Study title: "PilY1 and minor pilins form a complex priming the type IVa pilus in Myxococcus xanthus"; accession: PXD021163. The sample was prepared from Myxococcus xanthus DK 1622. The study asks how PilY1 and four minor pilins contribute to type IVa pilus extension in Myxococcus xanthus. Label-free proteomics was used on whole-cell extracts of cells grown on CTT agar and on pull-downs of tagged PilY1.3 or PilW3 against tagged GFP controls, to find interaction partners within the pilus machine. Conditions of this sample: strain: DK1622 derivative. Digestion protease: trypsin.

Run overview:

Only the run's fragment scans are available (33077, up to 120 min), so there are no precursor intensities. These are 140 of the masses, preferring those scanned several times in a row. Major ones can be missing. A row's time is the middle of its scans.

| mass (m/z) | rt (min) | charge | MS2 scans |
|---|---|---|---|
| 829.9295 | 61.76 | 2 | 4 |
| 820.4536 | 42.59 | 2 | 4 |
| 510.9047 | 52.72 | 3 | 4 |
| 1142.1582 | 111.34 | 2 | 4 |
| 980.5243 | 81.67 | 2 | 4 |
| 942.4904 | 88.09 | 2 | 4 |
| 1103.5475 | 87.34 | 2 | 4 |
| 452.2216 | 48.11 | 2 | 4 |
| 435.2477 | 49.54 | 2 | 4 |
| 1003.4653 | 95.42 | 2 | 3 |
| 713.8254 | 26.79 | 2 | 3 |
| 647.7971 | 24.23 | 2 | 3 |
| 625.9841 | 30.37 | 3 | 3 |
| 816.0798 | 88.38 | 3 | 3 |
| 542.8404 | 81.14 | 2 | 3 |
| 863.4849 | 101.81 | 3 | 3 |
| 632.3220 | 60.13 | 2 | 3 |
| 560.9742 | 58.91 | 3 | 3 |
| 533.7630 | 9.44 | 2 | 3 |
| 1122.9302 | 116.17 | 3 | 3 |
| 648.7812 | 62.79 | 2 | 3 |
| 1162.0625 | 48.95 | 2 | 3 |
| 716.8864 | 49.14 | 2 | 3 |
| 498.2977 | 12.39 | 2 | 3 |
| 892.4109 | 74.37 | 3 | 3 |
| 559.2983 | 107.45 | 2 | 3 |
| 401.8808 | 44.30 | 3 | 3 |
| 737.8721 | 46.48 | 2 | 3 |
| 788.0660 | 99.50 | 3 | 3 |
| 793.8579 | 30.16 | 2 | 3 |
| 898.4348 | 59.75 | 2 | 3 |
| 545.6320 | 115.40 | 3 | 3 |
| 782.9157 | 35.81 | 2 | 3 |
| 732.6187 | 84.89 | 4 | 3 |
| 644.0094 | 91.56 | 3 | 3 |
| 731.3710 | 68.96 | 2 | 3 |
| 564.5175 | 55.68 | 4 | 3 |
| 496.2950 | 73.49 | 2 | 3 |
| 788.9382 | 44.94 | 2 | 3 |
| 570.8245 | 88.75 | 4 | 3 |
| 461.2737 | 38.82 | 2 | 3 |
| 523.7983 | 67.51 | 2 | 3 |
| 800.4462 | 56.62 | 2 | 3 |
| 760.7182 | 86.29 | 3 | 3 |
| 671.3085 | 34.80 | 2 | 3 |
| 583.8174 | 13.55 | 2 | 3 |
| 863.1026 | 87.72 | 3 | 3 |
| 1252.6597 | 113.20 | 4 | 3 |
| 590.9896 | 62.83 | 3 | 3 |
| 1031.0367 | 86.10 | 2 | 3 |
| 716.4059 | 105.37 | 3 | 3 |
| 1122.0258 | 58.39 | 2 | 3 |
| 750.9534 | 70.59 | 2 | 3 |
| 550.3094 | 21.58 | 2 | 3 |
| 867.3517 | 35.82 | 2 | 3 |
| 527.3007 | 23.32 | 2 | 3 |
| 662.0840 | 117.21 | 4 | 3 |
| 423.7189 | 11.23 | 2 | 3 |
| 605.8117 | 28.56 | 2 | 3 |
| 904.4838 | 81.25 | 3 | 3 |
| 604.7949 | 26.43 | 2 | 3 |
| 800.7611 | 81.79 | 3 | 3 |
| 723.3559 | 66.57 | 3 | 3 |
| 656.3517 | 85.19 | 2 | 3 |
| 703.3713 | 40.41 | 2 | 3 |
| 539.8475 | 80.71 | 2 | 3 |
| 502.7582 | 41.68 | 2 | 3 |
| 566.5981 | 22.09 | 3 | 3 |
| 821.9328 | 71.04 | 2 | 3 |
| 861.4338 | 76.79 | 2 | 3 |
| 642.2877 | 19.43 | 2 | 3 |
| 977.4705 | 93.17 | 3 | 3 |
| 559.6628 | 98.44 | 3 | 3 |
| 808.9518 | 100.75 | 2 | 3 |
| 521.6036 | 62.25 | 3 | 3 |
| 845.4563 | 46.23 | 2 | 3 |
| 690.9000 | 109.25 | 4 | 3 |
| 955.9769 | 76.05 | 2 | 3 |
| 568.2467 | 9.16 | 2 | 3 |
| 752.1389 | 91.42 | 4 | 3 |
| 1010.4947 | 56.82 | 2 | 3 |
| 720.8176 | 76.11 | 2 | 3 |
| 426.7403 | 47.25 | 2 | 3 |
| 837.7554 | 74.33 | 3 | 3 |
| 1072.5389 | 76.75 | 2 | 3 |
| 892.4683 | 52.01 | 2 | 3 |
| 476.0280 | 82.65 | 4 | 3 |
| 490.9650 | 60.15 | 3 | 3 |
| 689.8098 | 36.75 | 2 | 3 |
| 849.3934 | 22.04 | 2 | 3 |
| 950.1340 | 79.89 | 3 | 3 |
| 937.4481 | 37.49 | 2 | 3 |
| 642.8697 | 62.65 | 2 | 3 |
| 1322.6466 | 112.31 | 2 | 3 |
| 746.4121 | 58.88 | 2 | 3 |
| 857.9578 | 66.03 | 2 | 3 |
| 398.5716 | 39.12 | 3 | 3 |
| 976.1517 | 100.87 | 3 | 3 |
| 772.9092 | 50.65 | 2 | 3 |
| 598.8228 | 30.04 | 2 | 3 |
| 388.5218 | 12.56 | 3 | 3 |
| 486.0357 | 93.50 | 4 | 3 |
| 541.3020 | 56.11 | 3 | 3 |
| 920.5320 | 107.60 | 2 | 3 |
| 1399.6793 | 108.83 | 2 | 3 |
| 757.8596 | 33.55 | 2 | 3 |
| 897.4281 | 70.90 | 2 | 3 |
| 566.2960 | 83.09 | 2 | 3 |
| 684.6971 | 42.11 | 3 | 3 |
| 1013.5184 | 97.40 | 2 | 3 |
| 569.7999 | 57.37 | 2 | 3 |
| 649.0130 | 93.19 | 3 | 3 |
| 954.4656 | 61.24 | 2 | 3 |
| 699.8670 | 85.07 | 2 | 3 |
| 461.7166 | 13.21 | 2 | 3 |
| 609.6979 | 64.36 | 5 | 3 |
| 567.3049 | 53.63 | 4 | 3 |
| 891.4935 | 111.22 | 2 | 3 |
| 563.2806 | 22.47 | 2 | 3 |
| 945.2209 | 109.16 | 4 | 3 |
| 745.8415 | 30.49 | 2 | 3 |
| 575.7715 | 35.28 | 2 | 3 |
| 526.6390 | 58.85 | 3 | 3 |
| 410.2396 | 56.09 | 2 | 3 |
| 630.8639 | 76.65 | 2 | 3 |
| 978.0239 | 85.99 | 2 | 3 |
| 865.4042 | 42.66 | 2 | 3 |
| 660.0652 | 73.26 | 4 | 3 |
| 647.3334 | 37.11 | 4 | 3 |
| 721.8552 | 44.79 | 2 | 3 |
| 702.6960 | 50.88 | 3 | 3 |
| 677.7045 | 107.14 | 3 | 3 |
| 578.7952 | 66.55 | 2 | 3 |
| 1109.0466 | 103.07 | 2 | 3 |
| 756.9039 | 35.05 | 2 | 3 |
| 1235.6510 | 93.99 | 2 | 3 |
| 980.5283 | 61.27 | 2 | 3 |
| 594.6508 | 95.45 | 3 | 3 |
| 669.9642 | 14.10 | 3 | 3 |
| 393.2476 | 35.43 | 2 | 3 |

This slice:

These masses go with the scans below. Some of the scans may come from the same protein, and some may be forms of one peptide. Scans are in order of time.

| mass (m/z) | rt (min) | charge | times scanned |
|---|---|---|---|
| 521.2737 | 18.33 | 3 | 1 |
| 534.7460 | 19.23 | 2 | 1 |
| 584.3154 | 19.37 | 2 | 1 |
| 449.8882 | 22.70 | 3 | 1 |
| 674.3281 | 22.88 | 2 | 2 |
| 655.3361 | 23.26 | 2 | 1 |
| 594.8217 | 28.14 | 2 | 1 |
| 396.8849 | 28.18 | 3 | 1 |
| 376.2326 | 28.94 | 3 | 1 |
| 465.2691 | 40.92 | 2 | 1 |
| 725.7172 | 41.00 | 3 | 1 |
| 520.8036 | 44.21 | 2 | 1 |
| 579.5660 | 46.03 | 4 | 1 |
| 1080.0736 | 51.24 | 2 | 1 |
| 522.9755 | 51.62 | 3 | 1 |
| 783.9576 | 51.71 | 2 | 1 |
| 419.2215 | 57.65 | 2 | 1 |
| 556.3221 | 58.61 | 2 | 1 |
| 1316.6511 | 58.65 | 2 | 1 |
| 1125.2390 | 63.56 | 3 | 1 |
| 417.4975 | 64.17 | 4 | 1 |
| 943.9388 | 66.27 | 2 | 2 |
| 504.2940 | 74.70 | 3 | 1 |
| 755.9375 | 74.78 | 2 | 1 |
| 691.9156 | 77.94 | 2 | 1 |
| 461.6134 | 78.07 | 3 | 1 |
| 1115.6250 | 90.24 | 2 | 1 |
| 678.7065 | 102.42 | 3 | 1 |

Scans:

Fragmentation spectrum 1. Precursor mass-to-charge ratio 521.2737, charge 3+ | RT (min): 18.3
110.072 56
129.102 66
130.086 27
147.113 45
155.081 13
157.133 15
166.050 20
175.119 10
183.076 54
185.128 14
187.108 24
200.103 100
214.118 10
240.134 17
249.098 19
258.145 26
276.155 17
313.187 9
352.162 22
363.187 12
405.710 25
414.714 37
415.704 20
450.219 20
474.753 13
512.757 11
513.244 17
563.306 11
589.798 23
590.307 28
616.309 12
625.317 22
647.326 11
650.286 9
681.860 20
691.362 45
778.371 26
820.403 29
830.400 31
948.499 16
ID: AQLATEKEQLSSEK, probability 99%
Protein: Chemotaxis MotB protein (MXAN_7037, Q1CWS3)
Annotation:
| m/z | ion |
|---|---|
| 147.113 | y1 |
| 276.155 | y2 |
| 363.187 | y3 |
| 450.219 | y4 |
| 563.306 | y5 |
| 691.362 | y6 |
| 820.403 | y7 |
| 948.499 | y8 |
| 474.753 | y8++ |
| 589.798 | y10++ |
| 625.317 | y11++ |
| 681.860 | y12++ |
| 200.103 | b2 |
| 313.187 | b3 |
| 129.102 | y1-H2O |
| 130.086 | y1-NH3 |
| 258.145 | y2-H2O |
| 616.309 | y11-H2O++ |
| 183.076 | b2-NH3 |
| 157.133 | LA-CO internal |
| 185.128 | LA internal |

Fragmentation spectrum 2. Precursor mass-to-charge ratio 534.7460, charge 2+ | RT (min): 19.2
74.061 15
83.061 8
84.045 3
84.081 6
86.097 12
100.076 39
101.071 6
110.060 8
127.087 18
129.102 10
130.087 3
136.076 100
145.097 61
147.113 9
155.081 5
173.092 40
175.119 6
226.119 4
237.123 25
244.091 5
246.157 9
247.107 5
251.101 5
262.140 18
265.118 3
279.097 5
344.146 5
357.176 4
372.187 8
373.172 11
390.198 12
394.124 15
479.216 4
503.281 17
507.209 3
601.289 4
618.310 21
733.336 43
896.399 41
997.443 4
ID: ATYDDLQDK, probability 99%
Protein: Chemotaxis MotB protein (MXAN_7037, Q1CWS3)
Annotation:
| m/z | ion |
|---|---|
| 147.113 | y1 |
| 262.140 | y2 |
| 390.198 | y3 |
| 503.281 | y4 |
| 618.310 | y5 |
| 733.336 | y6 |
| 896.399 | y7 |
| 997.443 | y8 |
| 173.092 | b2 |
| 129.102 | y1-H2O |
| 130.087 | y1-NH3 |
| 372.187 | y3-H2O |
| 373.172 | y3-NH3 |
| 155.081 | b2-H2O |
| 145.097 | a2 |
| 237.123 | TY-CO internal |
| 244.091 | QD internal |
| 247.107 | TY-H2O internal |
| 251.101 | YD-CO internal |
| 265.118 | TY internal |
| 279.097 | YD internal |
| 344.146 | DDL internal |
| 357.176 | DLQ internal |
| 394.124 | YDD internal |
| 507.209 | YDDL internal |
| 74.061 | immonium T |
| 84.045 | immonium Q-NH3 |
| 84.081 | immonium K-NH3 |
| 86.097 | immonium L/I |
| 101.071 | immonium Q |
| 136.076 | immonium Y |

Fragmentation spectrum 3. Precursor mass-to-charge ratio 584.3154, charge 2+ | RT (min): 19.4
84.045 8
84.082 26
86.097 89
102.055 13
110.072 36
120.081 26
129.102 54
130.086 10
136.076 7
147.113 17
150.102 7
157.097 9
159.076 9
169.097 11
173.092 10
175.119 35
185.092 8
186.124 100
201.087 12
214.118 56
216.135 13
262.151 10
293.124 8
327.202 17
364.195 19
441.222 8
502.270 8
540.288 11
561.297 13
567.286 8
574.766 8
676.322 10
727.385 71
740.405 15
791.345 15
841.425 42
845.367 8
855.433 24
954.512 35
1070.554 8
ID: NVLNPQQAQR, probability 99%
Protein: Response regulator/DnaJ domain protein (MXAN_4717, Q1D394)
Annotation:
| m/z | ion |
|---|---|
| 175.119 | y1 |
| 502.270 | y4 |
| 727.385 | y6 |
| 364.195 | y6++ |
| 841.425 | y7 |
| 954.512 | y8 |
| 214.118 | b2 |
| 327.202 | b3 |
| 186.124 | a2 |
| 84.045 | immonium Q-NH3 |
| 86.097 | immonium L/I |

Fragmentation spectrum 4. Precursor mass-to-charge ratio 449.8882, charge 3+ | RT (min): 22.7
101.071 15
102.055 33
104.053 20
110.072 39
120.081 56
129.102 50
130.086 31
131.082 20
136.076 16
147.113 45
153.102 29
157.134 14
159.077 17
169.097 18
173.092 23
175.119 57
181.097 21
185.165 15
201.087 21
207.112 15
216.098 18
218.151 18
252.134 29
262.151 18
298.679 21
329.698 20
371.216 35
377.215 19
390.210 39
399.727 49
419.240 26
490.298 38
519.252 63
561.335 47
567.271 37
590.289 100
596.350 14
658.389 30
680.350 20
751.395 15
ID: GTSQAEALAEQSR, probability 99%
Protein: Chemotaxis MotB protein (MXAN_7037, Q1CWS3)
Annotation:
| m/z | ion |
|---|---|
| 175.119 | y1 |
| 262.151 | y2 |
| 390.210 | y3 |
| 519.252 | y4 |
| 590.289 | y5 |
| 159.077 | b2 |
| 131.082 | a2 |
| 101.071 | immonium Q |
| 102.055 | immonium E |

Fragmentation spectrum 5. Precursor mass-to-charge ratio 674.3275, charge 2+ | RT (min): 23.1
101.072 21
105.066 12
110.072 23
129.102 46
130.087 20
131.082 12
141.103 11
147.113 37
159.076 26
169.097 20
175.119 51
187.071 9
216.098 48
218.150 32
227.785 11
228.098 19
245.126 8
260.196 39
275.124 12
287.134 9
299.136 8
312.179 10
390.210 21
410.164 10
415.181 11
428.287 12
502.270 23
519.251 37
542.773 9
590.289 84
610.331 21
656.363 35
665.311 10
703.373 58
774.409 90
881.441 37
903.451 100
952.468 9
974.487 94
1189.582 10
The same neutral mass as scan 4, in a different charge state and at about the same time. Recurring here: scan 4's b2, y1, y3, y4 and y5.
ID: GTSQAEALAEQSR, probability 99%
Protein: Chemotaxis MotB protein (MXAN_7037, Q1CWS3)
Annotation:
| m/z | ion |
|---|---|
| 175.119 | y1 |
| 390.210 | y3 |
| 519.251 | y4 |
| 590.289 | y5 |
| 703.373 | y6 |
| 774.409 | y7 |
| 903.451 | y8 |
| 974.487 | y9 |
| 1189.582 | y11 |
| 159.076 | b2 |
| 245.126 | y2-NH3 |
| 542.773 | y10-H2O++ |
| 228.098 | b3-H2O |
| 131.082 | a2 |
| 216.098 | SQ internal |
| 287.134 | SQA internal |
| 101.072 | immonium Q |

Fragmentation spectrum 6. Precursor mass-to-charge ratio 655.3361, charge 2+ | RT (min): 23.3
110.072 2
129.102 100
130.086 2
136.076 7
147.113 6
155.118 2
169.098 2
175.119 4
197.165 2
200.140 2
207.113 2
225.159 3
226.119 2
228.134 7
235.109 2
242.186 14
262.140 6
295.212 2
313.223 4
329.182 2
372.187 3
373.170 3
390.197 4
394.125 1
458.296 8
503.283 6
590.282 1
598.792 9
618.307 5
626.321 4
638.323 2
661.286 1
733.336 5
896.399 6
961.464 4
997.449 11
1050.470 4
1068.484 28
Against scan 2, the neutral mass is about 241.18 Da heavier. Shared peaks include that scan's y1, y2, y3, y4, y5, y6, y7 and y8.
ID: LKATYDDLQDK, probability 99%
Protein: Chemotaxis MotB protein (MXAN_7037, Q1CWS3)
Annotation:
| m/z | ion |
|---|---|
| 147.113 | y1 |
| 262.140 | y2 |
| 390.197 | y3 |
| 503.283 | y4 |
| 618.307 | y5 |
| 733.336 | y6 |
| 896.399 | y7 |
| 997.449 | y8 |
| 1068.484 | y9 |
| 598.792 | y10++ |
| 242.186 | b2 |
| 313.223 | b3 |
| 129.102 | y1-H2O |
| 130.086 | y1-NH3 |
| 372.187 | y3-H2O |
| 373.170 | y3-NH3 |
| 1050.470 | y9-H2O |
| 590.282 | y10-NH3++ |
| 225.159 | b2-NH3 |
| 295.212 | b3-H2O |
| 200.140 | KA internal |
| 394.125 | YDD internal |
| 136.076 | immonium Y |

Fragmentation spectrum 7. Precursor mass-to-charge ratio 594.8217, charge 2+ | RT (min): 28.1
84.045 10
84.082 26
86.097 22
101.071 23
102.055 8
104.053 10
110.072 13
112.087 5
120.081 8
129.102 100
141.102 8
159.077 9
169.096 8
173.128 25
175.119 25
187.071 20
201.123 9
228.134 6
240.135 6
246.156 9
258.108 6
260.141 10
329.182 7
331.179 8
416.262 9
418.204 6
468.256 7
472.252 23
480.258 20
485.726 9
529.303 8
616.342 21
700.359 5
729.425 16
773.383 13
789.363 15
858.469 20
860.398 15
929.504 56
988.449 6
ID: MKAEIAEGAIR, probability 99%
Protein: Chemotaxis MotB protein (MXAN_7037, Q1CWS3)
Annotation:
| m/z | ion |
|---|---|
| 175.119 | y1 |
| 416.262 | y4 |
| 616.342 | y6 |
| 729.425 | y7 |
| 858.469 | y8 |
| 929.504 | y9 |
| 529.303 | y10++ |
| 260.141 | b2 |
| 331.179 | b3 |
| 773.383 | b7 |
| 258.108 | AEG internal |
| 84.045 | immonium E-H2O |
| 84.082 | immonium K-NH3 |
| 86.097 | immonium L/I |
| 102.055 | immonium E |
| 104.053 | immonium M |
| 112.087 | immonium R-NH3 |
Apparently also in the isolation window: SLQAGWQQDR [z=2] - b2 201.123, b3 329.182, y3 418.204, y6 789.363, y7 860.398

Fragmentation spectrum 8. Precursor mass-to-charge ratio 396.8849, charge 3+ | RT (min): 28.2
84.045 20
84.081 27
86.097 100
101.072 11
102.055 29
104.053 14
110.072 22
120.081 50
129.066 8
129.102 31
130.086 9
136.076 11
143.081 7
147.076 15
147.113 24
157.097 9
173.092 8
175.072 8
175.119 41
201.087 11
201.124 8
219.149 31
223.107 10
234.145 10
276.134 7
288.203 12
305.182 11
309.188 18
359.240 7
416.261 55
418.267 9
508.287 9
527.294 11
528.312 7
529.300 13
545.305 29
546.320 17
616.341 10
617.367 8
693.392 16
The same neutral mass as scan 7, at another charge and at about the same time. The peaks in common include scan 7's y1, y4, y6 and y10++.
ID: MKAEIAEGAIR, probability 99%
Protein: Chemotaxis MotB protein (MXAN_7037, Q1CWS3)
Annotation:
| m/z | ion |
|---|---|
| 175.119 | y1 |
| 288.203 | y2 |
| 359.240 | y3 |
| 416.261 | y4 |
| 545.305 | y5 |
| 616.341 | y6 |
| 529.300 | y10++ |
| 527.294 | y5-H2O |
| 84.045 | immonium E-H2O |
| 84.081 | immonium K-NH3 |
| 86.097 | immonium L/I |
| 102.055 | immonium E |
| 104.053 | immonium M |

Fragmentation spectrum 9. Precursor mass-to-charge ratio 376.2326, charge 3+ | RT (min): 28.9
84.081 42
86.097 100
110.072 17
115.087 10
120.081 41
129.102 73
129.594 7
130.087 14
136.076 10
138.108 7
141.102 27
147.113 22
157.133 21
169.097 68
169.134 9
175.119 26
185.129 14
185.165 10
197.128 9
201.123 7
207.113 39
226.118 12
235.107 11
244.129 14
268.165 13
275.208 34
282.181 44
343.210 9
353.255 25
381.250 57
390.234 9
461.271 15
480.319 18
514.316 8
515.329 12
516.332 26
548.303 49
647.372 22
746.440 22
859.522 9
ID: VPAIVVSADKK, probability 99%
Protein: Electron transfer flavoprotein subunit beta (etfB, Q1CZW6)
Annotation:
| m/z | ion |
|---|---|
| 147.113 | y1 |
| 275.208 | y2 |
| 138.108 | y2++ |
| 390.234 | y3 |
| 461.271 | y4 |
| 548.303 | y5 |
| 647.372 | y6 |
| 746.440 | y7 |
| 859.522 | y8 |
| 343.210 | y10+++ |
| 197.128 | b2 |
| 268.165 | b3 |
| 381.250 | b4 |
| 480.319 | b5 |
| 129.102 | y1-H2O |
| 130.087 | y1-NH3 |
| 129.594 | y2-NH3++ |
| 169.134 | a2 |
| 353.255 | a4 |
| 141.102 | PA-CO internal |
| 157.133 | AI-CO internal |
| 169.097 | PA internal |
| 185.129 | AI internal |
| 244.129 | DK internal |
| 282.181 | PAI internal |
| 84.081 | immonium K-NH3 |
| 86.097 | immonium L/I |

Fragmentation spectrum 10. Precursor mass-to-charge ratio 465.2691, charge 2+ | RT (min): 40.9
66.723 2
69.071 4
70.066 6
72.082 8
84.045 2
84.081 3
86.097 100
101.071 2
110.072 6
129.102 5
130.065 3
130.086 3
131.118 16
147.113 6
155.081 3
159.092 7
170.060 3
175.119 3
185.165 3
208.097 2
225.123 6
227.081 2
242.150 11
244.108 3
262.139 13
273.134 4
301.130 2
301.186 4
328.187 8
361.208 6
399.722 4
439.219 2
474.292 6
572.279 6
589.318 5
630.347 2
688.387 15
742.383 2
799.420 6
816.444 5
ID: IQVDLVDK, probability 99%
Protein: Chemotaxis MotB protein (MXAN_7037, Q1CWS3)
Annotation:
| m/z | ion |
|---|---|
| 147.113 | y1 |
| 262.139 | y2 |
| 361.208 | y3 |
| 474.292 | y4 |
| 589.318 | y5 |
| 688.387 | y6 |
| 816.444 | y7 |
| 242.150 | b2 |
| 129.102 | y1-H2O |
| 130.086 | y1-NH3 |
| 799.420 | y7-NH3 |
| 399.722 | y7-H2O++ |
| 225.123 | b2-NH3 |
| 439.219 | b4-NH3 |
| 328.187 | VDL internal |
| 72.082 | immonium V |
| 84.045 | immonium Q-NH3 |
| 84.081 | immonium K-NH3 |
| 86.097 | immonium L/I |
| 101.071 | immonium Q |

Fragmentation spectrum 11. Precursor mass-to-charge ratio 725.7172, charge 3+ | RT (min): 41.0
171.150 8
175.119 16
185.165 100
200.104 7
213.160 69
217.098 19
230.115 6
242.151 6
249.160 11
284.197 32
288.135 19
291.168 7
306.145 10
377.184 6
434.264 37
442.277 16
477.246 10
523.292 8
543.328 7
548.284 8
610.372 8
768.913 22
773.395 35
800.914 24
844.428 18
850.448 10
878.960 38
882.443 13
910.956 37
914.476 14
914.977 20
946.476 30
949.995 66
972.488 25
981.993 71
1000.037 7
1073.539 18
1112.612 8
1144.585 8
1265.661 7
ID: LVAAGYGQM[+15.9949]RPVSTNATPLGR, probability 99%
Protein: Chemotaxis MotB protein (MXAN_7037, Q1CWS3)
Annotation:
| m/z | ion |
|---|---|
| 175.119 | y1 |
| 442.277 | y4 |
| 543.328 | y5 |
| 1112.612 | y11 |
| 800.914 | y15++ |
| 882.443 | y16++ |
| 910.956 | y17++ |
| 946.476 | y18++ |
| 981.993 | y19++ |
| 213.160 | b2 |
| 284.197 | b3 |
| 768.913 | y15-CH4SO++ |
| 850.448 | y16-CH4SO++ |
| 878.960 | y17-CH4SO++ |
| 914.476 | y18-CH4SO++ |
| 949.995 | y19-CH4SO++ |
| 185.165 | a2 |
| 200.104 | AAG internal |
| 242.151 | VAA internal |
| 914.977 | y18-CH4SO++ isotope |
Apparently also in the isolation window: FSAATGAAPQAWGSK [z=2] - y3 291.168, b3 306.145, b4 377.184, y4 477.246, y5 548.284, y7 773.395, y8 844.428, y10 972.488, y11 1073.539

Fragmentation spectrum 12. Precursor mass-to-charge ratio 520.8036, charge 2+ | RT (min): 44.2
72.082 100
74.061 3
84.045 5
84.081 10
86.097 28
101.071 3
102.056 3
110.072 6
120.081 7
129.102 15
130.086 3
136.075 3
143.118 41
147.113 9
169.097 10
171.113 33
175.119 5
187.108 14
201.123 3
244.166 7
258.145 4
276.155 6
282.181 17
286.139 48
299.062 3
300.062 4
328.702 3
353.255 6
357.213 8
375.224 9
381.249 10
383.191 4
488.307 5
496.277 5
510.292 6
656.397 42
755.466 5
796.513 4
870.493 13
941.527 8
ID: VADVPALVEK, probability 99%
Protein: Electron transfer flavoprotein subunit beta (etfB, Q1CZW6)
Annotation:
| m/z | ion |
|---|---|
| 147.113 | y1 |
| 276.155 | y2 |
| 375.224 | y3 |
| 488.307 | y4 |
| 656.397 | y6 |
| 328.702 | y6++ |
| 755.466 | y7 |
| 870.493 | y8 |
| 941.527 | y9 |
| 171.113 | b2 |
| 286.139 | b3 |
| 129.102 | y1-H2O |
| 130.086 | y1-NH3 |
| 357.213 | y3-H2O |
| 143.118 | a2 |
| 258.145 | a3 |
| 169.097 | PA internal |
| 282.181 | PAL internal |
| 381.249 | VPAL internal |
| 383.191 | ADVP internal |
| 510.292 | PALVE internal |
| 72.082 | immonium V |
| 84.045 | immonium E-H2O |
| 84.081 | immonium K-NH3 |
| 86.097 | immonium L/I |
| 102.056 | immonium E |

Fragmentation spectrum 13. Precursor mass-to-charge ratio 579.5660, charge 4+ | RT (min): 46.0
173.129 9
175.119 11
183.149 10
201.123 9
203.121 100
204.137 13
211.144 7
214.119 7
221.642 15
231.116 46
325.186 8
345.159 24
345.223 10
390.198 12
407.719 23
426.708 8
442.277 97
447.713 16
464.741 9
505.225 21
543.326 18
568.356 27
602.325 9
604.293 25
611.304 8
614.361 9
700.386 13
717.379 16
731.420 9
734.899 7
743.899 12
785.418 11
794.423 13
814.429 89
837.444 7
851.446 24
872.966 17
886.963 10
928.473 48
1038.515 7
Against scan 11, the neutral mass is about 140.11 Da heavier. The peaks in common include that scan's y1, y4 and y5.
ID: RLVAAGYGQMRPVSTNATPLGR, probability 99%
Protein: Chemotaxis MotB protein (MXAN_7037, Q1CWS3)
Annotation:
| m/z | ion |
|---|---|
| 175.119 | y1 |
| 345.223 | y3 |
| 442.277 | y4 |
| 221.642 | y4++ |
| 543.326 | y5 |
| 614.361 | y6 |
| 568.356 | b6 |
| 731.420 | b7 |
| 602.325 | b11++ |
| 700.386 | b13++ |
| 743.899 | b14++ |
| 794.423 | b15++ |
| 851.446 | b16++ |
| 886.963 | b17++ |
| 734.899 | b14-H2O++ |
| 785.418 | b15-H2O++ |
| 928.473 | b18-H2O++ |
| 183.149 | PL-CO internal |
| 211.144 | PL internal |

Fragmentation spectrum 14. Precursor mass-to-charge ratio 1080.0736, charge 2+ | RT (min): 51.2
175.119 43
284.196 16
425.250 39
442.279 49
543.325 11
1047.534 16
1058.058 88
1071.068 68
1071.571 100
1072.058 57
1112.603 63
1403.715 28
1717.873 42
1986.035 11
Against scan 11, this peptide measures about 16.00 Da lighter. Shared peaks include scan 11's b3, y1, y4, y5 and y11.
ID: LVAAGYGQMRPVSTNATPLGR, probability 90%
Protein: Chemotaxis MotB protein (MXAN_7037, Q1CWS3)
Annotation:
| m/z | ion |
|---|---|
| 175.119 | y1 |
| 442.279 | y4 |
| 543.325 | y5 |
| 1112.603 | y11 |
| 284.196 | b3 |
| 1047.534 | b10 |
| 1717.873 | b17 |
| 425.250 | y4-NH3 |
| 1071.068 | p-H2O++ |
| 1071.571 | p-NH3++ |

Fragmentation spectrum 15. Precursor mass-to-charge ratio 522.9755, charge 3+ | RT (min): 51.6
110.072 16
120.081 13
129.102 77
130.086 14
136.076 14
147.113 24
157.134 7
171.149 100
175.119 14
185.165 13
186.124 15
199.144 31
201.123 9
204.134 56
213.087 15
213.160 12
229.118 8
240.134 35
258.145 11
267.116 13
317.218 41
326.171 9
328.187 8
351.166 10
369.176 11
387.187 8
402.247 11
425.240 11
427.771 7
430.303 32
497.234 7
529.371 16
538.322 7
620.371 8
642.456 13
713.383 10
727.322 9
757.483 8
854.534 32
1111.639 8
ID: VVEKEQPDLVILGK, probability 99%
Protein: Electron transfer flavoprotein subunit beta (etfB, Q1CZW6)
Annotation:
| m/z | ion |
|---|---|
| 147.113 | y1 |
| 204.134 | y2 |
| 317.218 | y3 |
| 430.303 | y4 |
| 529.371 | y5 |
| 642.456 | y6 |
| 757.483 | y7 |
| 854.534 | y8 |
| 427.771 | y8++ |
| 1111.639 | y10 |
| 620.371 | y11++ |
| 199.144 | b2 |
| 328.187 | b3 |
| 713.383 | b6 |
| 129.102 | y1-H2O |
| 130.086 | y1-NH3 |
| 186.124 | y2-H2O |
| 171.149 | a2 |
| 185.165 | LV-CO internal |
| 201.123 | VE-CO internal |
| 213.087 | PD internal |
| 213.160 | LV internal |
| 229.118 | VE internal |
| 240.134 | EK-H2O internal |
| 258.145 | EK internal |
| 326.171 | PDL internal |
| 369.176 | EKE-H2O internal |
| 387.187 | EKE internal |
| 425.240 | PDLV internal |
| 538.322 | PDLVI internal |

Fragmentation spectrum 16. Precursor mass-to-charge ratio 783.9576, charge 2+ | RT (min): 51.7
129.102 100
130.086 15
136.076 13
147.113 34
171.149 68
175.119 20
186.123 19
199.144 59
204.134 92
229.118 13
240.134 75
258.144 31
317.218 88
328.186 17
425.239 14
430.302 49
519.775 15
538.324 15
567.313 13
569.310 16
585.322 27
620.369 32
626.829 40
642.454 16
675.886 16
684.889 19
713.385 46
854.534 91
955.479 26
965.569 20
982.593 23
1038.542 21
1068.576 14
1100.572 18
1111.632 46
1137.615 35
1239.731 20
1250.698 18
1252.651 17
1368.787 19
Same neutral mass as scan 15, at another charge and at about the same time. Shared peaks include scan 15's y1, y2, y3, y4, y6, y8, y10 and y11++.
ID: VVEKEQPDLVILGK, probability 99%
Protein: Electron transfer flavoprotein subunit beta (etfB, Q1CZW6)
Annotation:
| m/z | ion |
|---|---|
| 147.113 | y1 |
| 204.134 | y2 |
| 317.218 | y3 |
| 430.302 | y4 |
| 642.454 | y6 |
| 854.534 | y8 |
| 982.593 | y9 |
| 1111.632 | y10 |
| 1239.731 | y11 |
| 620.369 | y11++ |
| 684.889 | y12++ |
| 199.144 | b2 |
| 328.186 | b3 |
| 585.322 | b5 |
| 713.385 | b6 |
| 1038.542 | b9 |
| 519.775 | b9++ |
| 1137.615 | b10 |
| 569.310 | b10++ |
| 1250.698 | b11 |
| 129.102 | y1-H2O |
| 130.086 | y1-NH3 |
| 186.123 | y2-H2O |
| 965.569 | y9-NH3 |
| 675.886 | y12-H2O++ |
| 567.313 | b5-H2O |
| 171.149 | a2 |
| 229.118 | VE internal |
| 240.134 | EK-H2O internal |
| 258.144 | EK internal |
| 425.239 | PDLV internal |
| 538.324 | PDLVI internal |

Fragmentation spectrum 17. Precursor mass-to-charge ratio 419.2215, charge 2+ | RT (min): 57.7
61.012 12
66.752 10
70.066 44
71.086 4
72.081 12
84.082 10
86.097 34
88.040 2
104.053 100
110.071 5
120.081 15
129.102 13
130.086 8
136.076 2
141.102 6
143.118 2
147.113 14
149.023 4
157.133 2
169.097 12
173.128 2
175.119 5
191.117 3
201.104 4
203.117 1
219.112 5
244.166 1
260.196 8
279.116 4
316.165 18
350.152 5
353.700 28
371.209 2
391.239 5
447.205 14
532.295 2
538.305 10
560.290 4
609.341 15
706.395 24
ID: MPAFMLK, probability 99%
Protein: NAD dependent epimerase/dehydratase family protein (MXAN_0892, Q1DDX0)
Annotation:
| m/z | ion |
|---|---|
| 147.113 | y1 |
| 260.196 | y2 |
| 391.239 | y3 |
| 538.305 | y4 |
| 609.341 | y5 |
| 706.395 | y6 |
| 353.700 | y6++ |
| 447.205 | b4 |
| 129.102 | y1-H2O |
| 130.086 | y1-NH3 |
| 201.104 | a2 |
| 141.102 | PA-CO internal |
| 169.097 | PA internal |
| 191.117 | AF-CO internal |
| 219.112 | AF internal |
| 279.116 | FM internal |
| 316.165 | PAF internal |
| 350.152 | AFM internal |
| 560.290 | PAFML internal |
| 70.066 | immonium P |
| 84.082 | immonium K-NH3 |
| 86.097 | immonium L/I |
| 104.053 | immonium M |
| 120.081 | immonium F |

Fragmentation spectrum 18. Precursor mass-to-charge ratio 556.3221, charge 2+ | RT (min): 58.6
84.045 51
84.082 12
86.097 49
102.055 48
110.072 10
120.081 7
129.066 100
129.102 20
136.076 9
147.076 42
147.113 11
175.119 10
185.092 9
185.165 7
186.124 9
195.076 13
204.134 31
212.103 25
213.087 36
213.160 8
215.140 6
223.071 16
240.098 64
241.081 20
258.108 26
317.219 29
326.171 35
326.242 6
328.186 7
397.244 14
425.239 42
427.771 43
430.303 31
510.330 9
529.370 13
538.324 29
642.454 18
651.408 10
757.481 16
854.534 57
Compared with scan 16, the neutral mass is about 455.27 Da lighter. Shared peaks include scan 16's y1, y2, y3, y4, y6 and y8. Moved by the same mass: scan 16's b6 to 258.108 (b2 here).
ID: EQPDLVILGK, probability 99%
Protein: Electron transfer flavoprotein subunit beta (etfB, Q1CZW6)
Annotation:
| m/z | ion |
|---|---|
| 147.113 | y1 |
| 204.134 | y2 |
| 317.219 | y3 |
| 430.303 | y4 |
| 529.370 | y5 |
| 642.454 | y6 |
| 757.481 | y7 |
| 854.534 | y8 |
| 427.771 | y8++ |
| 258.108 | b2 |
| 129.102 | y1-H2O |
| 186.124 | y2-H2O |
| 240.098 | b2-H2O |
| 241.081 | b2-NH3 |
| 102.055 | a1 |
| 185.092 | PD-CO internal |
| 185.165 | LV-CO internal |
| 213.087 | PD internal |
| 213.160 | LV internal |
| 326.171 | PDL internal |
| 326.242 | LVI internal |
| 328.186 | DLV internal |
| 425.239 | PDLV internal |
| 538.324 | PDLVI internal |
| 651.408 | PDLVIL internal |
| 84.045 | immonium E-H2O |
| 84.082 | immonium K-NH3 |
| 86.097 | immonium L/I |

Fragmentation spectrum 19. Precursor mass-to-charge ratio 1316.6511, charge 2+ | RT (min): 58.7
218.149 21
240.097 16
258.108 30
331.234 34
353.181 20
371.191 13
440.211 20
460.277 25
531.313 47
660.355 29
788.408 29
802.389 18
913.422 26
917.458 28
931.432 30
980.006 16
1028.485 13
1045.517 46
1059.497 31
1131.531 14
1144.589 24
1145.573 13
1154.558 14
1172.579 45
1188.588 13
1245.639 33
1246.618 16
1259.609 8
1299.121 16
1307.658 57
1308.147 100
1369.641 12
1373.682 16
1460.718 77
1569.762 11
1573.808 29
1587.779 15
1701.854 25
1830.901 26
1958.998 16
ID: EQLSSEKEQLSQTVQEQEAELAK, probability 99%
Protein: Chemotaxis MotB protein (MXAN_7037, Q1CWS3)
Annotation:
| m/z | ion |
|---|---|
| 218.149 | y2 |
| 331.234 | y3 |
| 460.277 | y4 |
| 531.313 | y5 |
| 660.355 | y6 |
| 788.408 | y7 |
| 917.458 | y8 |
| 1045.517 | y9 |
| 1144.589 | y10 |
| 1245.639 | y11 |
| 1373.682 | y12 |
| 1460.718 | y13 |
| 1573.808 | y14 |
| 1701.854 | y15 |
| 1830.901 | y16 |
| 1958.998 | y17 |
| 980.006 | y17++ |
| 258.108 | b2 |
| 371.191 | b3 |
| 802.389 | b7 |
| 931.432 | b8 |
| 1059.497 | b9 |
| 1172.579 | b10 |
| 1259.609 | b11 |
| 1587.779 | b14 |
| 1028.485 | y9-NH3 |
| 240.097 | b2-H2O |
| 353.181 | b3-H2O |
| 440.211 | b4-H2O |
| 913.422 | b8-H2O |
| 1154.558 | b10-H2O |
| 1369.641 | b12-H2O |
| 1569.762 | b14-H2O |
| 1307.658 | p-H2O++ |
| 1308.147 | p-NH3++ |

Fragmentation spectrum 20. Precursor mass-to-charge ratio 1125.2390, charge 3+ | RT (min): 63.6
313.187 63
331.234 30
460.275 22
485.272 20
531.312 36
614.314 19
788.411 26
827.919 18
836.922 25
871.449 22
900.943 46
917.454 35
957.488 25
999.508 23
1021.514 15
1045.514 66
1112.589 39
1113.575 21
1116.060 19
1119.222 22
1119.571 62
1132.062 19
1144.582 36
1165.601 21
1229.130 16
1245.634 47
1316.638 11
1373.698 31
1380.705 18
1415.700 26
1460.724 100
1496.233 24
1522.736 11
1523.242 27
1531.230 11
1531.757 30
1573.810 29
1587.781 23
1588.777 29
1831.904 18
Against scan 19, this peptide measures about 741.41 Da heavier. Recurring here: scan 19's y7, y8, y9, y10, y11, y12, y13 and y14. Moved by the same mass: that scan's b2 to 999.508 (b9 here), b3 to 1112.589 (b10 here).
ID: AQLATEKEQLSSEKEQLSQTVQEQEAELAK, probability 99%
Protein: Chemotaxis MotB protein (MXAN_7037, Q1CWS3)
Annotation:
| m/z | ion |
|---|---|
| 331.234 | y3 |
| 460.275 | y4 |
| 531.312 | y5 |
| 788.411 | y7 |
| 917.454 | y8 |
| 1045.514 | y9 |
| 1144.582 | y10 |
| 1245.634 | y11 |
| 1373.698 | y12 |
| 1460.724 | y13 |
| 1573.810 | y14 |
| 1316.638 | y23++ |
| 1380.705 | y24++ |
| 1587.781 | y28++ |
| 313.187 | b3 |
| 485.272 | b5 |
| 614.314 | b6 |
| 871.449 | b8 |
| 999.508 | b9 |
| 1112.589 | b10 |
| 1415.700 | b13 |
| 836.922 | b15++ |
| 900.943 | b16++ |
| 957.488 | b17++ |
| 1229.130 | b22++ |
| 1522.736 | y27-NH3++ |
| 827.919 | b15-H2O++ |
| 1119.222 | p-H2O+++ |
| 1119.571 | p-NH3+++ |
| 1523.242 | y27-NH3++ isotope |

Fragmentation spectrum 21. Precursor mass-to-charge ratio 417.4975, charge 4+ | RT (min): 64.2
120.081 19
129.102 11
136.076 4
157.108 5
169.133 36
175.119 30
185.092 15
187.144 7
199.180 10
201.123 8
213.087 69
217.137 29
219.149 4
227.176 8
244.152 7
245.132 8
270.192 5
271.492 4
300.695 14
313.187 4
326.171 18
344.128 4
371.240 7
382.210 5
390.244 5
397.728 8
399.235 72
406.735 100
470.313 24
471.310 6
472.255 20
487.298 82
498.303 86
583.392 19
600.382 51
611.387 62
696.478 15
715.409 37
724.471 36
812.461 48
ID: RIEVLLMPDLPSKR, probability 99%
Protein: Chemotaxis MotB protein (MXAN_7037, Q1CWS3)
Annotation:
| m/z | ion |
|---|---|
| 175.119 | y1 |
| 390.244 | y3 |
| 487.298 | y4 |
| 244.152 | y4++ |
| 600.382 | y5 |
| 300.695 | y5++ |
| 715.409 | y6 |
| 812.461 | y7 |
| 406.735 | y7++ |
| 271.492 | y7+++ |
| 472.255 | y8++ |
| 270.192 | b2 |
| 399.235 | b3 |
| 498.303 | b4 |
| 611.387 | b5 |
| 724.471 | b6 |
| 157.108 | y1-H2O |
| 397.728 | y7-H2O++ |
| 382.210 | b3-NH3 |
| 371.240 | a3 |
| 583.392 | a5 |
| 696.478 | a6 |
| 185.092 | PS internal |
| 199.180 | LL-CO internal |
| 213.087 | PD internal |
| 217.137 | LM-CO internal |
| 227.176 | LL internal |
| 245.132 | LM internal |
| 313.187 | PSK internal |
| 326.171 | PDL internal |
| 344.128 | MPD internal |

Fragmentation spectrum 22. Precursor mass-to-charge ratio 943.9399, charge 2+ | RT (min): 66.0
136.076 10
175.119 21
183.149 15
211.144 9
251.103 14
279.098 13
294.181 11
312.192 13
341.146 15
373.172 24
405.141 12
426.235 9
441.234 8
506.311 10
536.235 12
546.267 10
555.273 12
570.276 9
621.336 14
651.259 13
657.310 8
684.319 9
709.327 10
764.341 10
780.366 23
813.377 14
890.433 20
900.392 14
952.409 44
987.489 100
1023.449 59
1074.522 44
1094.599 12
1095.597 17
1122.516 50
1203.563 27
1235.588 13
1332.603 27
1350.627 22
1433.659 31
ID: GADPLTEESPPGDDFLAR, probability 99%
Protein: NAD dependent epimerase/dehydratase family protein (MXAN_0892, Q1DDX0)
Annotation:
| m/z | ion |
|---|---|
| 175.119 | y1 |
| 506.311 | y4 |
| 621.336 | y5 |
| 890.433 | y8 |
| 987.489 | y9 |
| 1074.522 | y10 |
| 1203.563 | y11 |
| 1332.603 | y12 |
| 1433.659 | y13 |
| 341.146 | b4 |
| 555.273 | b6 |
| 684.319 | b7 |
| 900.392 | b9 |
| 183.149 | PL-CO internal |
| 211.144 | PL internal |
| 294.181 | PLT-H2O internal |
| 312.192 | PLT internal |
| 441.234 | PLTE internal |
| 570.276 | PLTEE internal |
| 657.310 | PLTEES internal |

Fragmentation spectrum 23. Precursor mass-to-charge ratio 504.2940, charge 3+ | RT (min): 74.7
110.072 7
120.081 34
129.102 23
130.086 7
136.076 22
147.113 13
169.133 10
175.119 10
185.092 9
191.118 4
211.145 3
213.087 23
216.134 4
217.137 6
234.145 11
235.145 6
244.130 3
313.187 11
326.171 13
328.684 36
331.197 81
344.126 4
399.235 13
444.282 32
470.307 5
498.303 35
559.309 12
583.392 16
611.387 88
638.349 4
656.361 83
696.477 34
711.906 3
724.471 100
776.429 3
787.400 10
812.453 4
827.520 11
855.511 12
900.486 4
Against scan 21, the neutral mass is about 156.10 Da lighter. The peaks in common include scan 21's b3, b4, b5 and b6. Shifted by that mass: that scan's y3 to 234.145 (y2 here), y4 to 331.197 (y3 here), y5 to 444.282 (y4 here), y6 to 559.309 (y5 here), y7 to 656.361 (y6 here).
ID: RIEVLLMPDLPSK, probability 99%
Protein: Chemotaxis MotB protein (MXAN_7037, Q1CWS3)
Annotation:
| m/z | ion |
|---|---|
| 147.113 | y1 |
| 234.145 | y2 |
| 331.197 | y3 |
| 444.282 | y4 |
| 559.309 | y5 |
| 656.361 | y6 |
| 328.684 | y6++ |
| 787.400 | y7 |
| 900.486 | y8 |
| 399.235 | b3 |
| 498.303 | b4 |
| 611.387 | b5 |
| 724.471 | b6 |
| 855.511 | b7 |
| 129.102 | y1-H2O |
| 130.086 | y1-NH3 |
| 216.134 | y2-H2O |
| 313.187 | y3-H2O |
| 638.349 | y6-H2O |
| 191.118 | b3-H2O++ |
| 470.307 | a4 |
| 583.392 | a5 |
| 696.477 | a6 |
| 827.520 | a7 |
| 185.092 | PS internal |
| 211.145 | LP internal |
| 213.087 | PD internal |
| 326.171 | PDL internal |
| 344.126 | MPD internal |

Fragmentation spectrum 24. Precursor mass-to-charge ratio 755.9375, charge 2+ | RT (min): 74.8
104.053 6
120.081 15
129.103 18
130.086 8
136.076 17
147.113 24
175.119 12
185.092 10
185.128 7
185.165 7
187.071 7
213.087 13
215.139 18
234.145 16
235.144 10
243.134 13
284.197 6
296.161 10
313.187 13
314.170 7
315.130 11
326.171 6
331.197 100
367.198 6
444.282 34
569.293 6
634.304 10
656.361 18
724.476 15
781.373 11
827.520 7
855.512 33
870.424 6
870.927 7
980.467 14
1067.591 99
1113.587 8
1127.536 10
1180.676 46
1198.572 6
Same neutral mass as scan 23, in a different charge state and at about the same time. Shared peaks include that scan's b6, b7, y1, y2, y3, y4 and y6.
ID: RIEVLLMPDLPSK, probability 99%
Protein: Chemotaxis MotB protein (MXAN_7037, Q1CWS3)
Annotation:
| m/z | ion |
|---|---|
| 147.113 | y1 |
| 234.145 | y2 |
| 331.197 | y3 |
| 444.282 | y4 |
| 656.361 | y6 |
| 724.476 | b6 |
| 855.512 | b7 |
| 1067.591 | b9 |
| 1180.676 | b10 |
| 129.103 | y1-H2O |
| 130.086 | y1-NH3 |
| 313.187 | y3-H2O |
| 314.170 | y3-NH3 |
| 827.520 | a7 |
| 185.092 | PS internal |
| 213.087 | PD internal |
| 215.139 | IE-CO internal |
| 243.134 | IE internal |
| 326.171 | PDL internal |
| 104.053 | immonium M |

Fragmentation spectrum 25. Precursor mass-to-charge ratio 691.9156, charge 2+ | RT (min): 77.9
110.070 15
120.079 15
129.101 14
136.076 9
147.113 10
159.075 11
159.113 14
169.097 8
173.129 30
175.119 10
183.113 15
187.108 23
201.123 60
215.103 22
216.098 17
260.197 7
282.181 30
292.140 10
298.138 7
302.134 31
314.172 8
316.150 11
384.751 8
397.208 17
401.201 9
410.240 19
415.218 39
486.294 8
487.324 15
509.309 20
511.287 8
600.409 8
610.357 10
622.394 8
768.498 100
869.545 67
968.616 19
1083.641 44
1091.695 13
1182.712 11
ID: LSVDVTPAIQVLK, probability 99%
Protein: Electron transfer flavoprotein subunit beta (etfB, Q1CZW6)
Annotation:
| m/z | ion |
|---|---|
| 147.113 | y1 |
| 260.197 | y2 |
| 487.324 | y4 |
| 600.409 | y5 |
| 768.498 | y7 |
| 384.751 | y7++ |
| 869.545 | y8 |
| 968.616 | y9 |
| 1083.641 | y10 |
| 1182.712 | y11 |
| 201.123 | b2 |
| 415.218 | b4 |
| 129.101 | y1-H2O |
| 183.113 | b2-H2O |
| 282.181 | b3-H2O |
| 397.208 | b4-H2O |
| 173.129 | a2 |
| 159.113 | SV-CO internal |
| 169.097 | PA internal |
| 187.108 | SV internal |
| 215.103 | VD internal |
| 298.138 | DVT-H2O internal |
| 302.134 | SVD internal |
| 314.172 | VDV internal |
| 316.150 | DVT internal |
| 401.201 | SVDV internal |
| 410.240 | PAIQ internal |
| 509.309 | PAIQV internal |
| 622.394 | PAIQVL internal |

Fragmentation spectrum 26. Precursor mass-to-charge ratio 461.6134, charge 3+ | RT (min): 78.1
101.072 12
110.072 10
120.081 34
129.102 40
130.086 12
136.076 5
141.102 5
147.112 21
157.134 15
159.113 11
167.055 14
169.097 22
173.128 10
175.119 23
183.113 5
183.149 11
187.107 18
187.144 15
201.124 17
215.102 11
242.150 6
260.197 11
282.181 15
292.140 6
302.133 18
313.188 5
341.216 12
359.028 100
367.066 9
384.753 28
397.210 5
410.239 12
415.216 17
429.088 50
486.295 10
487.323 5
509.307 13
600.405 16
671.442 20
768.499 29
Same neutral mass as scan 25, in a different charge state and at about the same time. Shared peaks include scan 25's b2, b4, y1, y2, y4, y5, y7 and y7++.
ID: LSVDVTPAIQVLK, probability 99%
Protein: Electron transfer flavoprotein subunit beta (etfB, Q1CZW6)
Annotation:
| m/z | ion |
|---|---|
| 147.112 | y1 |
| 260.197 | y2 |
| 487.323 | y4 |
| 600.405 | y5 |
| 671.442 | y6 |
| 768.499 | y7 |
| 384.753 | y7++ |
| 201.124 | b2 |
| 415.216 | b4 |
| 129.102 | y1-H2O |
| 130.086 | y1-NH3 |
| 183.113 | b2-H2O |
| 282.181 | b3-H2O |
| 397.210 | b4-H2O |
| 173.128 | a2 |
| 302.133 | SVD internal |
| 313.188 | AIQ internal |
| 341.216 | IQV internal |
| 410.239 | PAIQ internal |
| 509.307 | PAIQV internal |
| 101.072 | immonium Q |

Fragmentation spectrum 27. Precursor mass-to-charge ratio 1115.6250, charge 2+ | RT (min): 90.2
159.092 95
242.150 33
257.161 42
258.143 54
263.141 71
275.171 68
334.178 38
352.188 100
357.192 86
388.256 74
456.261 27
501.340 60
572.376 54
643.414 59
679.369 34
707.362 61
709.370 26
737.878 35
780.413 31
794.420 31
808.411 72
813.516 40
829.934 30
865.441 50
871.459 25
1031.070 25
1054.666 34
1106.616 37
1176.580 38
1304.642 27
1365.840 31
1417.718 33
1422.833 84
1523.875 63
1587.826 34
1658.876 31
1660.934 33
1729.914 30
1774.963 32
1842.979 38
ID: AVWVNHTGPVDQLGIAALLQK, probability 99%
Protein: Electron transfer flavoprotein subunit beta (etfB, Q1CZW6)
Annotation:
| m/z | ion |
|---|---|
| 275.171 | y2 |
| 388.256 | y3 |
| 501.340 | y4 |
| 572.376 | y5 |
| 643.414 | y6 |
| 813.516 | y8 |
| 1054.666 | y10 |
| 1422.833 | y14 |
| 1523.875 | y15 |
| 1660.934 | y16 |
| 1774.963 | y17 |
| 357.192 | b3 |
| 456.261 | b4 |
| 707.362 | b6 |
| 808.411 | b7 |
| 865.441 | b8 |
| 1176.580 | b11 |
| 1304.642 | b12 |
| 1417.718 | b13 |
| 709.370 | b13++ |
| 737.878 | b14++ |
| 1587.826 | b15 |
| 794.420 | b15++ |
| 1658.876 | b16 |
| 829.934 | b16++ |
| 1729.914 | b17 |
| 1842.979 | b18 |
| 257.161 | y2-H2O |
| 258.143 | y2-NH3 |
| 679.369 | a6 |
| 780.413 | a7 |
| 1106.616 | p-H2O++ |
| 242.150 | QL internal |
| 159.092 | immonium W |

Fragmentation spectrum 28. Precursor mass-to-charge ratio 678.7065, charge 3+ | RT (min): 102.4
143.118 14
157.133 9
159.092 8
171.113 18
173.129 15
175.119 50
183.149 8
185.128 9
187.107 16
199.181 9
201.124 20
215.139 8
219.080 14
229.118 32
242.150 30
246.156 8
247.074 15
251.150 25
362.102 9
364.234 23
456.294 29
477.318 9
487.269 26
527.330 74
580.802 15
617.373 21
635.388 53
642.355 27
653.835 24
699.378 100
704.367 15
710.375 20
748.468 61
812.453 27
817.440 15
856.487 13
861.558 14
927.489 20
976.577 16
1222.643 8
ID: LHIISAIIDMDLGDAPLAR, probability 99%
Protein: Response regulator/DnaJ domain protein (MXAN_4717, Q1D394)
Annotation:
| m/z | ion |
|---|---|
| 175.119 | y1 |
| 246.156 | y2 |
| 456.294 | y4 |
| 527.330 | y5 |
| 642.355 | y6 |
| 699.378 | y7 |
| 812.453 | y8 |
| 927.489 | y9 |
| 251.150 | b2 |
| 364.234 | b3 |
| 477.318 | b4 |
| 635.388 | b6 |
| 748.468 | b7 |
| 861.558 | b8 |
| 976.577 | b9 |
| 1222.643 | b11 |
| 617.373 | b6-H2O |
| 143.118 | LG-CO internal |
| 157.133 | AI-CO internal |
| 171.113 | LG internal |
| 173.129 | IS-CO internal |
| 185.128 | AI internal |
| 201.124 | IS internal |
| 219.080 | DM-CO internal |
| 229.118 | ID internal |
| 247.074 | DM internal |
| 362.102 | DMD internal |

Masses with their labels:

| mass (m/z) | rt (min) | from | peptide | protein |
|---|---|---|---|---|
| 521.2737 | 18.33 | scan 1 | AQLATEKEQLSSEK | Chemotaxis MotB protein (Q1CWS3) |
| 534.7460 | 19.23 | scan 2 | ATYDDLQDK | Chemotaxis MotB protein (Q1CWS3) |
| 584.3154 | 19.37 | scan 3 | NVLNPQQAQR | Response regulator/DnaJ domain protein (Q1D394) |
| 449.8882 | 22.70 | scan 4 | GTSQAEALAEQSR | Chemotaxis MotB protein (Q1CWS3) |
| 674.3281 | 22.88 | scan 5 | GTSQAEALAEQSR | Chemotaxis MotB protein (Q1CWS3) |
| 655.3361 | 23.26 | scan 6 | LKATYDDLQDK | Chemotaxis MotB protein (Q1CWS3) |
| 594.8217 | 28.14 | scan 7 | MKAEIAEGAIR | Chemotaxis MotB protein (Q1CWS3) |
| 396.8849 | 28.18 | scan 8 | MKAEIAEGAIR | Chemotaxis MotB protein (Q1CWS3) |
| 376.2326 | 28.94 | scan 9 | VPAIVVSADKK | etfB |
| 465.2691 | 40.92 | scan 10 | IQVDLVDK | Chemotaxis MotB protein (Q1CWS3) |
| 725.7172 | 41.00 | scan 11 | LVAAGYGQM[+15.9949]RPVSTNATPLGR | Chemotaxis MotB protein (Q1CWS3) |
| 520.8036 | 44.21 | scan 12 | VADVPALVEK | etfB |
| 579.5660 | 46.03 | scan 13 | RLVAAGYGQMRPVSTNATPLGR | Chemotaxis MotB protein (Q1CWS3) |
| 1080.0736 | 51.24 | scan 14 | LVAAGYGQMRPVSTNATPLGR | Chemotaxis MotB protein (Q1CWS3) |
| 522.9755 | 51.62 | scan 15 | VVEKEQPDLVILGK | etfB |
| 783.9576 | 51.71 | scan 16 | VVEKEQPDLVILGK | etfB |
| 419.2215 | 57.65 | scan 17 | MPAFMLK | NAD dependent epimerase/dehydratase family protein (Q1DDX0) |
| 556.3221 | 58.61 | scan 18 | EQPDLVILGK | etfB |
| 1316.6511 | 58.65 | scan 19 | EQLSSEKEQLSQTVQEQEAELAK | Chemotaxis MotB protein (Q1CWS3) |
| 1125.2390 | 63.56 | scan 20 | AQLATEKEQLSSEKEQLSQTVQEQEAELAK | Chemotaxis MotB protein (Q1CWS3) |
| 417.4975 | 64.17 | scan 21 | RIEVLLMPDLPSKR | Chemotaxis MotB protein (Q1CWS3) |
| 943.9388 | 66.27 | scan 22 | GADPLTEESPPGDDFLAR | NAD dependent epimerase/dehydratase family protein (Q1DDX0) |
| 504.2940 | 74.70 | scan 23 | RIEVLLMPDLPSK | Chemotaxis MotB protein (Q1CWS3) |
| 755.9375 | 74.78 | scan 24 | RIEVLLMPDLPSK | Chemotaxis MotB protein (Q1CWS3) |
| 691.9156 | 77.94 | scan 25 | LSVDVTPAIQVLK | etfB |
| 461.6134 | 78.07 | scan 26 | LSVDVTPAIQVLK | etfB |
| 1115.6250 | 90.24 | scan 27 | AVWVNHTGPVDQLGIAALLQK | etfB |
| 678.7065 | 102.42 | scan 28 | LHIISAIIDMDLGDAPLAR | Response regulator/DnaJ domain protein (Q1D394) |

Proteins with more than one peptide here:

- Scans 1, 2, 4, 5, 6, 7, 8, 10, 11, 13, 14, 19, 20, 21, 23 and 24: 12 peptides of Chemotaxis MotB protein (MXAN_7037, Q1CWS3). These scans cover residues 39-51, 83-134, 142-149, 229-250 and 255-268 of its 295 residues.
- Scans 3 and 28: 2 peptides of Response regulator/DnaJ domain protein (MXAN_4717, Q1D394). These scans cover residues 208-217 and 587-605 of its 630 residues.
- Scans 9, 12, 15, 16, 18, 25, 26 and 27: 6 peptides of Electron transfer flavoprotein subunit beta (etfB, Q1CZW6). These scans cover residues 82-116, 157-167, 223-235 and 248-257 of its 265 residues.
- Scans 17 and 22: 2 peptides of NAD dependent epimerase/dehydratase family protein (MXAN_0892, Q1DDX0). These scans cover residues 123-140 and 251-257 of its 299 residues.